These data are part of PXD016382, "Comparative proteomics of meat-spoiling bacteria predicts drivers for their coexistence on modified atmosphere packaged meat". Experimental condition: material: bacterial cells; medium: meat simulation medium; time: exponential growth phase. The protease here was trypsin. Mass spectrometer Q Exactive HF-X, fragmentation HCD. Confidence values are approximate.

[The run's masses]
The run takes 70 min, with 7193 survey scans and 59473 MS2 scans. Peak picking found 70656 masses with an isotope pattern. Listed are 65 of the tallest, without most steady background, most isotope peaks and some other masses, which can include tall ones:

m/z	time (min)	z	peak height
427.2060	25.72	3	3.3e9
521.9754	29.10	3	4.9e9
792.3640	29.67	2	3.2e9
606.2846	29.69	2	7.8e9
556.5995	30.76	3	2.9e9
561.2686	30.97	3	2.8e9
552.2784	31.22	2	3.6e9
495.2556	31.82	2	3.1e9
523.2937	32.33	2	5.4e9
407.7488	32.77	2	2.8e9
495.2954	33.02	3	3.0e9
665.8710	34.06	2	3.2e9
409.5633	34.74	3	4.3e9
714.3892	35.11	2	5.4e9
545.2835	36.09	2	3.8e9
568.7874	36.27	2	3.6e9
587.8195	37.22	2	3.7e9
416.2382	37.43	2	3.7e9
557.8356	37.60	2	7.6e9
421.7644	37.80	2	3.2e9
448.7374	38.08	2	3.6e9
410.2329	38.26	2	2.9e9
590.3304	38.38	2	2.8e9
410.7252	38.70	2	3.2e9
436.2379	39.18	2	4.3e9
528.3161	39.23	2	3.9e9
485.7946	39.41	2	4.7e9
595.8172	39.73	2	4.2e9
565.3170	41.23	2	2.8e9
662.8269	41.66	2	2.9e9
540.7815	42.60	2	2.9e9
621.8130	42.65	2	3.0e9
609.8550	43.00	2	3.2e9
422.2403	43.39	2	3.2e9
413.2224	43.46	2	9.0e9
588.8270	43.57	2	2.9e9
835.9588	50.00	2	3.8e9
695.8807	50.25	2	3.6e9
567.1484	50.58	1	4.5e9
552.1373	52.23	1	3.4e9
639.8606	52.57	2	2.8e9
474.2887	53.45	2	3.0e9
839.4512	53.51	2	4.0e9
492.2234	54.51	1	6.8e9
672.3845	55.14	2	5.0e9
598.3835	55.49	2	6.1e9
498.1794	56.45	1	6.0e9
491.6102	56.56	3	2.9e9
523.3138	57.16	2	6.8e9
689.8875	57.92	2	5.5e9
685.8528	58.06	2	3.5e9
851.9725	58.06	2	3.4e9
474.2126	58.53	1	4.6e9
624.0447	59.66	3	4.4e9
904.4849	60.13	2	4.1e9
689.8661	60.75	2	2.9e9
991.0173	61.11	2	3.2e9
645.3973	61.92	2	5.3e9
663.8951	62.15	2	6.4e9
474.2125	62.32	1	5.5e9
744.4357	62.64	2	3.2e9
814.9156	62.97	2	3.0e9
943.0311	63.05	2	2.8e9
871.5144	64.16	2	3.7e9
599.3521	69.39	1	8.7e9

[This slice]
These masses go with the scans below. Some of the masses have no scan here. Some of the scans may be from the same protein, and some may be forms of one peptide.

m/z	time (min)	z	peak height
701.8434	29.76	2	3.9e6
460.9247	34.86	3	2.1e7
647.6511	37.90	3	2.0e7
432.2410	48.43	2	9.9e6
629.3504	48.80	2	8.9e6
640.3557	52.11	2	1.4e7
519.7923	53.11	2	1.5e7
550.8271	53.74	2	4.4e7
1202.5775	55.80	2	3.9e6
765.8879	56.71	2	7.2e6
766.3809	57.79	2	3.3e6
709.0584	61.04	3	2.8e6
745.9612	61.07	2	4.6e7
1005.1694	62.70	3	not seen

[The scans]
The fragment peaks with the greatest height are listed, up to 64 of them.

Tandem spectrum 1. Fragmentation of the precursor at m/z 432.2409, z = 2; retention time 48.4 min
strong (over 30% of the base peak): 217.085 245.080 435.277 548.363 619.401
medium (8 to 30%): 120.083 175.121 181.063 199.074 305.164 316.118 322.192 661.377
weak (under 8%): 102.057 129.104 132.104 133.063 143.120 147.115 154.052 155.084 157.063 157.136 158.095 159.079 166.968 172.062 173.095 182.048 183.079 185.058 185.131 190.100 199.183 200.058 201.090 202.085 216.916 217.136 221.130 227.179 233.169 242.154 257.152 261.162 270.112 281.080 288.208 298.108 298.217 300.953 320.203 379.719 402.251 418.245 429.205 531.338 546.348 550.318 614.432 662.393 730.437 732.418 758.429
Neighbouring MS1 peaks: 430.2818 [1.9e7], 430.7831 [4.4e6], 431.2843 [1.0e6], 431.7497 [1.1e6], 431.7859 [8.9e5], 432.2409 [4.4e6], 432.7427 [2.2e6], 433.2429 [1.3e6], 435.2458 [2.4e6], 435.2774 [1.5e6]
Peak assignments:
m/z 102.057: immonium E
m/z 120.083: immonium F
m/z 157.136: int. AL-28
m/z 158.095: y1-17
m/z 173.095: int. EA-28
m/z 175.121: y1
m/z 183.079: int. EA-18
m/z 185.131: int. AL
m/z 199.183: int. LL-28
m/z 201.090: int. EA
m/z 217.085: a2
m/z 227.179: int. LL
m/z 233.169: int. LF-28
m/z 245.080: b2
m/z 261.162: int. LF
m/z 298.108: b3-18
m/z 298.217: int. ALL
m/z 305.164: y2-17
m/z 316.118: b3
m/z 322.192: y2
m/z 429.205: b4
m/z 435.277: y3
m/z 531.338: y4-17
m/z 548.363: y4
m/z 619.401: y5
m/z 730.437: y6-18
Sequence: DEALLFR [high]
From: RNA polymerase subunit sigma-70 (CKN69_02605, A0A2R8A4C1)

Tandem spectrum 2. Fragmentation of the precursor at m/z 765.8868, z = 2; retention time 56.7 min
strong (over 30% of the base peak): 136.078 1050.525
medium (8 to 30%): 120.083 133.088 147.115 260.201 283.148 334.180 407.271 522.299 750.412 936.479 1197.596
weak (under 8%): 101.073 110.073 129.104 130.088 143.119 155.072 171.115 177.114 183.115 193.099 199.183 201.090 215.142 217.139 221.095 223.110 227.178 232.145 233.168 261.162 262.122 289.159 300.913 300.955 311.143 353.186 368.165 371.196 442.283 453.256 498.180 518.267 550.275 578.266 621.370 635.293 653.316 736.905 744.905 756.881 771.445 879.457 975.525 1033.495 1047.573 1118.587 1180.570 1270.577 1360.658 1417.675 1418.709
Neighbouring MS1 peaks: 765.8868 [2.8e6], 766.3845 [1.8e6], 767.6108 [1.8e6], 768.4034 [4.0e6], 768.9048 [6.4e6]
Peak assignments:
m/z 120.083: immonium F
m/z 129.104: y1-18
m/z 130.088: y1-17
m/z 136.078: immonium Y
m/z 143.119: a2
m/z 147.115: y1
m/z 171.115: b2
m/z 193.099: int. GY-28
m/z 221.095: int. GY
m/z 233.168: int. FL-28
m/z 260.201: y2
m/z 261.162: int. FL
m/z 262.122: int. FN
m/z 283.148: int. YF-28
m/z 311.143: int. YF
m/z 334.180: b3
m/z 368.165: int. GYF
m/z 407.271: y3
m/z 522.299: y4
m/z 578.266: b5-17
m/z 621.370: y5
m/z 635.293: b6-17
m/z 750.412: y6
m/z 756.881: precursor-18^2+
m/z 879.457: y7
m/z 936.479: y8
m/z 1033.495: y9-17
m/z 1050.525: y9
m/z 1180.570: y10-17
m/z 1197.596: y10
m/z 1360.658: y11
m/z 1417.675: y12
Sequence: LGYFNGEEVDFLK [high]
From: RNA polymerase subunit sigma-70 (CKN69_02605, A0A2R8A4C1)

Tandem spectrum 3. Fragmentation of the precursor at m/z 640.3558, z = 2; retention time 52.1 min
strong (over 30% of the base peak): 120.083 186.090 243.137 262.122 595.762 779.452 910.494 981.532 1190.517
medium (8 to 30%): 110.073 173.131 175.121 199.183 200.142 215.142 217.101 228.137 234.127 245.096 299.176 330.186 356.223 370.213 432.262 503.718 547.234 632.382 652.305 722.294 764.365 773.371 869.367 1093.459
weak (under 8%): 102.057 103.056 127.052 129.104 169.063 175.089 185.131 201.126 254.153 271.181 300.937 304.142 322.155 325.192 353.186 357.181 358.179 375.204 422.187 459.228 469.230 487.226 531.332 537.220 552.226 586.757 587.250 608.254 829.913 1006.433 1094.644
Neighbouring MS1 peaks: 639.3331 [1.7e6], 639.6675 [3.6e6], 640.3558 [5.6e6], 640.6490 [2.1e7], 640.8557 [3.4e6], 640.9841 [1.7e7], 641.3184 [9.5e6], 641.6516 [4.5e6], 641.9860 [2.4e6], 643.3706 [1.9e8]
Peak assignments:
m/z 120.083: immonium F
m/z 169.063: b2-17
m/z 175.121: y1
m/z 186.090: b2
m/z 271.181: a3
m/z 299.176: b3
m/z 353.186: b4-17
m/z 370.213: b4
m/z 432.262: y4
m/z 531.332: y5
m/z 632.382: y6
m/z 779.452: y7
m/z 910.494: y8
m/z 981.532: y9
Sequence: ANIAMFTVGTVR [high]
From: RNA polymerase subunit sigma-70 (CKN69_02605, A0A2R8A4C1)

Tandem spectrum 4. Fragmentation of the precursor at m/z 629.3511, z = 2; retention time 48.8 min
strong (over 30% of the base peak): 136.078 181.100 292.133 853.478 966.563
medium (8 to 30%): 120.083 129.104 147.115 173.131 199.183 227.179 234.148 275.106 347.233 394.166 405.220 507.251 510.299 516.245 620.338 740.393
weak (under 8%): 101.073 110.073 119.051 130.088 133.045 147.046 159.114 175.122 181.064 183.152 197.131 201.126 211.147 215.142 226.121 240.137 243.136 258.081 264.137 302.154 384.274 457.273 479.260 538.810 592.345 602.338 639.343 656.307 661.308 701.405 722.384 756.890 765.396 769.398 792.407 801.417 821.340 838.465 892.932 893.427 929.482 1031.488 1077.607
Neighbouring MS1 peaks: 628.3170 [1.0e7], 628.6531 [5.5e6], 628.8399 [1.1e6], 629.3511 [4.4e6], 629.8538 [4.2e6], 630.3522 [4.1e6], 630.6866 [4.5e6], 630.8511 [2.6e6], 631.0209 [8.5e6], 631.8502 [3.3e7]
Peak assignments:
m/z 101.073: immonium Q
m/z 129.104: y1-18
m/z 130.088: y1-17
m/z 136.078: immonium Y
m/z 147.115: y1
m/z 173.131: int. IS-28
m/z 197.131: int. IT-18
m/z 199.183: int. II-28
m/z 201.126: int. IS
m/z 215.142: int. IT
m/z 227.179: int. II
m/z 234.148: y2
m/z 264.137: a2
m/z 275.106: b2-17
m/z 292.133: b2
m/z 347.233: y3
m/z 394.166: int. TEY
m/z 405.220: b3
m/z 457.273: int. IITE
m/z 507.251: int. ITEY
m/z 510.299: y4
m/z 538.810: y9-18^2+
m/z 620.338: precursor-18^2+
m/z 639.343: y5
m/z 722.384: y6-18
m/z 740.393: y6
m/z 853.478: y7
m/z 966.563: y8
m/z 1077.607: y9-17
Sequence: YQIITEYISK [high]
From: RNA polymerase subunit sigma-70 (CKN69_02605, A0A2R8A4C1)

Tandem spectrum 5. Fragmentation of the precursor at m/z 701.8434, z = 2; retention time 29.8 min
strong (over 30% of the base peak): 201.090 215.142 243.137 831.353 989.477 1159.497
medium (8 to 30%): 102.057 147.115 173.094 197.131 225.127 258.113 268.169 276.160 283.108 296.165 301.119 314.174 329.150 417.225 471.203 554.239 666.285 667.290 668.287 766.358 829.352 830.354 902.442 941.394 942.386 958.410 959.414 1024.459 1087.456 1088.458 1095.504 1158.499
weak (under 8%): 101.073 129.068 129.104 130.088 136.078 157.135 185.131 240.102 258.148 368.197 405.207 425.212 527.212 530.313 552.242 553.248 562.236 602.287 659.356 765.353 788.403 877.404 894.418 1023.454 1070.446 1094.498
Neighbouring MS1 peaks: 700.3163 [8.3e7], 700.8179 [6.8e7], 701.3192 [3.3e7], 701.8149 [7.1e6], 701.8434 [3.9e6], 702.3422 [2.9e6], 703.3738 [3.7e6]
Peak assignments:
m/z 101.073: immonium Q
m/z 102.057: a1
m/z 283.108: b3-18
m/z 301.119: b3
m/z 417.225: y3
m/z 530.313: y4
m/z 659.356: y5
m/z 788.403: y6
m/z 902.442: y7
m/z 989.477: y8
Sequence: EGNISNEEINQR [high]
From: RNA polymerase subunit sigma-70 (CKN69_02605, A0A2R8A4C1)
Looks chimeric with: ELAEQYNM(ox)EEK, charge 2, m/z 700.31; its peaks: y1 147.115, b2 243.137, y2 276.160, b3 314.174, y4 552.242, y5 666.285, y6 829.352

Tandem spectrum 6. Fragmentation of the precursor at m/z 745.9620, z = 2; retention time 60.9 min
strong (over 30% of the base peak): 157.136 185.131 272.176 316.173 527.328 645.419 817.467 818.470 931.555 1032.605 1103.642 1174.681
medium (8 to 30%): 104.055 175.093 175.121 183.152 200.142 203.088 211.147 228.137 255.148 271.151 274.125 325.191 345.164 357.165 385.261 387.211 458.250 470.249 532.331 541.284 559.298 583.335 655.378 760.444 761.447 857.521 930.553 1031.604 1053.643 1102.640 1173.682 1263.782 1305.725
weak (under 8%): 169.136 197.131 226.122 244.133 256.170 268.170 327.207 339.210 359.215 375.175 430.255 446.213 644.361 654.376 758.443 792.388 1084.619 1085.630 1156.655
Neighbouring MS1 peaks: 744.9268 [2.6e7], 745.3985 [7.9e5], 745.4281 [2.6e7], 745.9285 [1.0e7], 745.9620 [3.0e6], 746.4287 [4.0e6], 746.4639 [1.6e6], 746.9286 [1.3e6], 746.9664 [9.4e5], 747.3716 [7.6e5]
Peak assignments:
m/z 200.142: a2
m/z 228.137: b2
m/z 325.191: b3
m/z 527.328: y10^2+
m/z 758.443: y7
m/z 857.521: y8
m/z 1053.643: y10
m/z 1263.782: y12
Sequence: NLPLPVVLDNVVAK [fairly high]
From: RNA polymerase subunit sigma-70 (CKN69_02605, A0A2R8A4C1)

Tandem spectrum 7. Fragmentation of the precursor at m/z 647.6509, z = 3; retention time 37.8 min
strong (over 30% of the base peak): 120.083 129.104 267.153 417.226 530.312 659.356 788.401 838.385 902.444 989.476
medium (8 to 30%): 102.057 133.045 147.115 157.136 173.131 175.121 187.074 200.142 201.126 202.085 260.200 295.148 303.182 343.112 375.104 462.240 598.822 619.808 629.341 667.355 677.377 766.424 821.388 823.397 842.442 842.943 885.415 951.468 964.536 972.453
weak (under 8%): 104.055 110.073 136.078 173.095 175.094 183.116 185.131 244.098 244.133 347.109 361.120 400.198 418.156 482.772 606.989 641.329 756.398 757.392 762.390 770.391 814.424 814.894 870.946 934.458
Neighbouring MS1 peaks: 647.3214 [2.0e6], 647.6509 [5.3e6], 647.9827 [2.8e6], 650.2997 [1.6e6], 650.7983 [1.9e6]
Peak assignments:
m/z 102.057: immonium E
m/z 120.083: immonium F
m/z 173.131: int. IS-28
m/z 175.121: y1
m/z 183.116: int. IS-18
m/z 187.074: int. EG
m/z 201.126: int. IS
m/z 202.085: int. SN
m/z 244.098: int. NE
m/z 244.133: int. DK
m/z 267.153: a2
m/z 295.148: b2
m/z 303.182: y2
m/z 400.198: y3-17
m/z 417.226: y3
m/z 530.312: y4
m/z 659.356: y5
m/z 770.391: y6-18
m/z 788.401: y6
m/z 814.894: y14-17^2+
m/z 823.397: y14^2+
m/z 838.385: b7
m/z 885.415: y7-17
m/z 902.444: y7
m/z 951.468: b8
m/z 972.453: y8-17
m/z 989.476: y8
Sequence: FFDKEGNISNEEINQR via the M+1 peak [high]
From: RNA polymerase subunit sigma-70 (CKN69_02605, A0A2R8A4C1)

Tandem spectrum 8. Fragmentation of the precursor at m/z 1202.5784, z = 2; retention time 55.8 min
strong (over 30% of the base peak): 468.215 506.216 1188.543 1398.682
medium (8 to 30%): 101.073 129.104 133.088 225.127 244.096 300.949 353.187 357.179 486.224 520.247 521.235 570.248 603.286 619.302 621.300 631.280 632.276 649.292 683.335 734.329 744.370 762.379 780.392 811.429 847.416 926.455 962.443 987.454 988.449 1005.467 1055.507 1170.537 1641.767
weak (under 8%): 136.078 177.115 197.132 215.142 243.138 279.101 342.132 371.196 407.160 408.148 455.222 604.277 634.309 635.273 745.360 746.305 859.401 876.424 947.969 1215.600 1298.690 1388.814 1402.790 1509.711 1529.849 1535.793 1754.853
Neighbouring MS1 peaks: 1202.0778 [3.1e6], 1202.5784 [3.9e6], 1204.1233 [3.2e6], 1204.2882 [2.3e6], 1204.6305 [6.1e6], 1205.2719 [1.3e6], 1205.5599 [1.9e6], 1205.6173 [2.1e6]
Peak assignments:
m/z 101.073: immonium Q
m/z 136.078: immonium Y
m/z 215.142: a2
m/z 225.127: b2-18
m/z 243.138: b2
m/z 244.096: int. QD
m/z 279.101: int. DY
m/z 342.132: int. PED
m/z 353.187: b3-18
m/z 357.179: int. LQD
m/z 371.196: b3
m/z 407.160: int. QDY
m/z 455.222: int. IPED
m/z 468.215: b4-18
m/z 486.224: b4
m/z 506.216: y4
m/z 520.247: int. LQDY
m/z 570.248: int. PEDID
m/z 619.302: y5
m/z 621.300: a5
m/z 631.280: b5-18
m/z 649.292: b5
m/z 683.335: int. PEDIDI
m/z 734.329: y6
m/z 744.370: b6-18
m/z 762.379: b6
m/z 847.416: y7
m/z 859.401: b7-17
m/z 876.424: b7
m/z 962.443: y8
m/z 987.454: b8-18
m/z 988.449: b8-18 13C
m/z 1005.467: b8
m/z 1170.537: y10-18
m/z 1188.543: y10
m/z 1215.600: b10
m/z 1398.682: y12
m/z 1509.711: y13-18
m/z 1641.767: y14
m/z 1754.853: y15
Sequence: ELQDYLNEPIPEDIDIKDED via the M+1 peak [high]
From: Helix-turn-helix domain-containing protein (MX635_10755, A0AAW8RCN2)

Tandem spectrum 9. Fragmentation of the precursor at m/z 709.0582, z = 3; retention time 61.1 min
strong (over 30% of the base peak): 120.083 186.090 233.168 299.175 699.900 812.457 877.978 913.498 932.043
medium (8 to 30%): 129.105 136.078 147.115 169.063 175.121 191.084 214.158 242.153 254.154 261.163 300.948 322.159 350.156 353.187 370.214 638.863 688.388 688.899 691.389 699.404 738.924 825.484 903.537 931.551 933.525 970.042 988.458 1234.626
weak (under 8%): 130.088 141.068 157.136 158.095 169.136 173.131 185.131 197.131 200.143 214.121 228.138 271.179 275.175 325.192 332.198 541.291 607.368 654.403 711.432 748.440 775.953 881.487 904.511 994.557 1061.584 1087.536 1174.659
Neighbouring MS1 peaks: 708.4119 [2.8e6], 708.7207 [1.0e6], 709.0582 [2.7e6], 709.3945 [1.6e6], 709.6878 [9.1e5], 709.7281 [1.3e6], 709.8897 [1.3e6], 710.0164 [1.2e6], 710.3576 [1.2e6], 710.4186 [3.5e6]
Peak assignments:
m/z 120.083: immonium F
m/z 157.136: int. IA-28
m/z 158.095: a2
m/z 169.063: b2-17
m/z 175.121: y1
m/z 185.131: int. IA
m/z 186.090: b2
m/z 200.143: int. NI-28
m/z 228.138: int. NI
m/z 233.168: int. LF-28
m/z 261.163: int. LF
m/z 271.179: a3
m/z 299.175: b3
m/z 350.156: int. AMF
m/z 353.187: b4-17
m/z 370.214: b4
m/z 638.863: y11^2+
m/z 738.924: y13^2+
m/z 748.440: y6
m/z 812.457: y14^2+
m/z 877.978: y15^2+
m/z 913.498: y16^2+
m/z 970.042: y17^2+
Sequence: ANIAMFTVGTVRDEALLFR via the M+1 peak [high]
From: RNA polymerase subunit sigma-70 (CKN69_02605, A0A2R8A4C1)

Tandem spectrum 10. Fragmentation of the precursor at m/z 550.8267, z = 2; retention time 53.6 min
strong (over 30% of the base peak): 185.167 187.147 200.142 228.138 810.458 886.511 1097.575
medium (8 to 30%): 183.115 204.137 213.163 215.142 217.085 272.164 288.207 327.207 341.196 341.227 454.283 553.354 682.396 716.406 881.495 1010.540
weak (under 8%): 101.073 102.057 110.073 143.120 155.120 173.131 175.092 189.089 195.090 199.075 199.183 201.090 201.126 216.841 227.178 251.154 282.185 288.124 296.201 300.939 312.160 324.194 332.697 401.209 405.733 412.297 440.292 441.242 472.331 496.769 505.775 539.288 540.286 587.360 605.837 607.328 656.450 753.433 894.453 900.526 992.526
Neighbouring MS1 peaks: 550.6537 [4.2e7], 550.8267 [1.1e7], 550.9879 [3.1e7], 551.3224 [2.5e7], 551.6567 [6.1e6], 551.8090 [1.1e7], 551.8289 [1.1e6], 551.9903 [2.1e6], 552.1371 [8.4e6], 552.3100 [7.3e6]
Peak assignments:
m/z 102.057: immonium E
m/z 187.147: a2
m/z 215.142: b2
m/z 272.164: b3
m/z 288.207: y2
m/z 587.360: y5
m/z 716.406: y6
m/z 886.511: y8
Sequence: TIGIELADLR [high]
From: RNA polymerase subunit sigma-70 (CKN69_02605, A0A2R8A4C1)
Looks chimeric with: VINLLSEAGAEVIHGK, charge 3, m/z 550.65; its peaks: y2 204.137, b2 213.163, b3 327.207, y3 341.196, b4 440.292, y4 454.283, y5 553.354, y6 682.396, y7 753.433, y8 810.458, y9 881.495, y10 1010.540, y11 1097.575

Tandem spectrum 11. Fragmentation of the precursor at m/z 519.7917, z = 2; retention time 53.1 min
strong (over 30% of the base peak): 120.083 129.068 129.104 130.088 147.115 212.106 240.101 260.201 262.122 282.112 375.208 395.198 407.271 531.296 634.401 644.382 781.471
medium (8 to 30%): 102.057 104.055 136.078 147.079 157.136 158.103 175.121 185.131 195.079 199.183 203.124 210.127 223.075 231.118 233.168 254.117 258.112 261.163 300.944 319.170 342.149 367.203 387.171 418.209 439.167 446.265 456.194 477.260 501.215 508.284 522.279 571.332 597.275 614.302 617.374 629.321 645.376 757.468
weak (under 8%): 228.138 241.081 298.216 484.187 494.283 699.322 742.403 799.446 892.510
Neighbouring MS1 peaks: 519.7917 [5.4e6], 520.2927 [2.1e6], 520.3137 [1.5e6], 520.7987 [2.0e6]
Peak assignments:
m/z 102.057: a1
m/z 120.083: immonium F
m/z 129.104: y1-18
m/z 130.088: y1-17
m/z 147.115: y1
m/z 228.138: int. NL
m/z 233.168: int. LF-28
m/z 240.101: b2-18
m/z 258.112: b2
m/z 260.201: y2
m/z 261.163: int. LF
m/z 262.122: int. FN
m/z 375.208: int. FNL
m/z 387.171: b3-18
m/z 407.271: y3
m/z 501.215: b4-18
m/z 522.279: int. FNLF
m/z 614.302: b5-18
m/z 617.374: y5-17
m/z 634.401: y5
m/z 781.471: y6
m/z 892.510: y7-17
Sequence: EQFNLFIK [fairly high]
From: Helix-turn-helix domain-containing protein (MX635_10755, A0AAW8RCN2)

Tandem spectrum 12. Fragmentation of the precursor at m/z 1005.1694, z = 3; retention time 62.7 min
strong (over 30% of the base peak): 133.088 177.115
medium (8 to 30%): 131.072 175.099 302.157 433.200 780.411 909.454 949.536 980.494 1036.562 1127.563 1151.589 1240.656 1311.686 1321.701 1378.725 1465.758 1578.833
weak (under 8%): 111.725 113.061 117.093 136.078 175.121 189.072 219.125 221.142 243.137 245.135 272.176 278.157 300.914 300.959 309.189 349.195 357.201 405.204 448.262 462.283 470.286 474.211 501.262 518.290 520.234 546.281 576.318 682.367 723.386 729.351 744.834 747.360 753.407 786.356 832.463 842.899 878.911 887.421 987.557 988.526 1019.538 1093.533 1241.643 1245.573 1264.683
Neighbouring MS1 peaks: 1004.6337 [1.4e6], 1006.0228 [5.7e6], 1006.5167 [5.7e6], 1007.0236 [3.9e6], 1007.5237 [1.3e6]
Peak assignments:
m/z 136.078: immonium Y
m/z 175.121: y1
m/z 448.262: y4
m/z 576.318: y5
m/z 723.386: y6
m/z 744.834: b14^2+
m/z 780.411: y7
m/z 786.356: b15-18^2+
m/z 842.899: b16-18^2+
m/z 878.911: b17-17^2+
m/z 887.421: b17^2+
m/z 909.454: y8
m/z 980.494: y9
m/z 1127.563: y10
m/z 1240.656: y11
m/z 1245.573: b12
m/z 1311.686: y12
Sequence: GSISHSDVNNYANETLALFAEGFQTTAR [fairly high]
From: RNA polymerase subunit sigma-70 (CKN69_02605, A0A2R8A4C1)
Looks chimeric with: GMLMLSGGIDSPVAGYLAMK, charge 2, m/z 1006.02; its peaks: b2 189.072, y2 278.157, b3 302.157, y3 349.195, b4 433.200, y4 462.283, y6 682.367, b8 747.360, y7 753.407, y9 949.536, y10 1036.562, y11 1151.589, y12 1264.683, y13 1321.701, y14 1378.725, y15 1465.758, y16 1578.833

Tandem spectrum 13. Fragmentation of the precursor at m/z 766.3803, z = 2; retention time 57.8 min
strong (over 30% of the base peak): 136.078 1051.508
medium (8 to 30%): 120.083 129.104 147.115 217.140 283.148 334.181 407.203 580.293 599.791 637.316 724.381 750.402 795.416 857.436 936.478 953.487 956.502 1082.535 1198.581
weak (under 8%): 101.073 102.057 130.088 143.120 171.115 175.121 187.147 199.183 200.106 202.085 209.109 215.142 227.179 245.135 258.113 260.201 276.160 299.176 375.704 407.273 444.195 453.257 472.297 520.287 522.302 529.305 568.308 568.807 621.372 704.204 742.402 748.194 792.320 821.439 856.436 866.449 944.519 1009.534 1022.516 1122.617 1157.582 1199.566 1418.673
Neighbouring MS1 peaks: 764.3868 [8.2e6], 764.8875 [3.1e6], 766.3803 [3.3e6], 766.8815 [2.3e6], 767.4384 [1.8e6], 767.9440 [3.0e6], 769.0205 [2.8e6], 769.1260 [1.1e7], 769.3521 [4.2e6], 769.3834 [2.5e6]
Compared with scan 2, this peptide measures about 0.99 Da heavier. Recurring here: that scan's b3, y1, y2, y3, y4, y5, y6 and y8. Shifted by that mass: scan 2's y9 to 1051.508, y10 to 1198.581, y12 to 1418.673.
Peak assignments:
m/z 102.057: immonium E
m/z 120.083: immonium F
m/z 129.104: y1-18
m/z 130.088: y1-17
m/z 136.078: immonium Y
m/z 143.120: a2
m/z 147.115: y1
m/z 171.115: b2
m/z 260.201: y2
m/z 334.181: b3
m/z 375.704: y6^2+
m/z 407.273: y3
m/z 522.302: y4
m/z 599.791: y10^2+
m/z 621.372: y5
m/z 750.402: y6
m/z 936.478: y8
m/z 1051.508: y9
m/z 1198.581: y10
m/z 1418.673: y12
Sequence: LGYFN(deam)GEEVDFLK [high]
From: RNA polymerase subunit sigma-70 (CKN69_02605, A0A2R8A4C1)

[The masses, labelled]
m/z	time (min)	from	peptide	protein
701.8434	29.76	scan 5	EGNISNEEINQR	RNA polymerase subunit sigma-70 (A0A2R8A4C1)
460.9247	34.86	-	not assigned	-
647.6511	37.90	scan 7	FFDKEGNISNEEINQR via the M+1 peak	RNA polymerase subunit sigma-70 (A0A2R8A4C1)
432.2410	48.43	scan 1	DEALLFR	RNA polymerase subunit sigma-70 (A0A2R8A4C1)
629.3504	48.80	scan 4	YQIITEYISK	RNA polymerase subunit sigma-70 (A0A2R8A4C1)
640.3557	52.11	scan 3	ANIAMFTVGTVR	RNA polymerase subunit sigma-70 (A0A2R8A4C1)
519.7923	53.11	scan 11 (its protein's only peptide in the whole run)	EQFNLFIK	Helix-turn-helix domain-containing protein (A0AAW8RCN2) (rests on one peptide)
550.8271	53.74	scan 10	TIGIELADLR	RNA polymerase subunit sigma-70 (A0A2R8A4C1)
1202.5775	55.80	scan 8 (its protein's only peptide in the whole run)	ELQDYLNEPIPEDIDIKDED via the M+1 peak	Helix-turn-helix domain-containing protein (A0AAW8RCN2) (rests on one peptide)
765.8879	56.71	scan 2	LGYFNGEEVDFLK	RNA polymerase subunit sigma-70 (A0A2R8A4C1)
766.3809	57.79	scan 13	LGYFN(deam)GEEVDFLK	RNA polymerase subunit sigma-70 (A0A2R8A4C1)
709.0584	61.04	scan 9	ANIAMFTVGTVRDEALLFR via the M+1 peak	RNA polymerase subunit sigma-70 (A0A2R8A4C1)
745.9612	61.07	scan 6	NLPLPVVLDNVVAK	RNA polymerase subunit sigma-70 (A0A2R8A4C1)
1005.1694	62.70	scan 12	GSISHSDVNNYANETLALFAEGFQTTAR	RNA polymerase subunit sigma-70 (A0A2R8A4C1)

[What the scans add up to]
- Scans 1, 2, 3, 4, 5, 6, 7, 9, 10, 12 and 13: 10 peptides of RNA polymerase subunit sigma-70 (CKN69_02605, A0A2R8A4C1). These scans cover residues 87-96, 142-183, 202-233 and 244-269 of its 312 residues.
- Scans 8 and 11: 2 peptides of Helix-turn-helix domain-containing protein (MX635_10755, A0AAW8RCN2). These scans cover residues 42-49 and 57-76 of its 76 residues.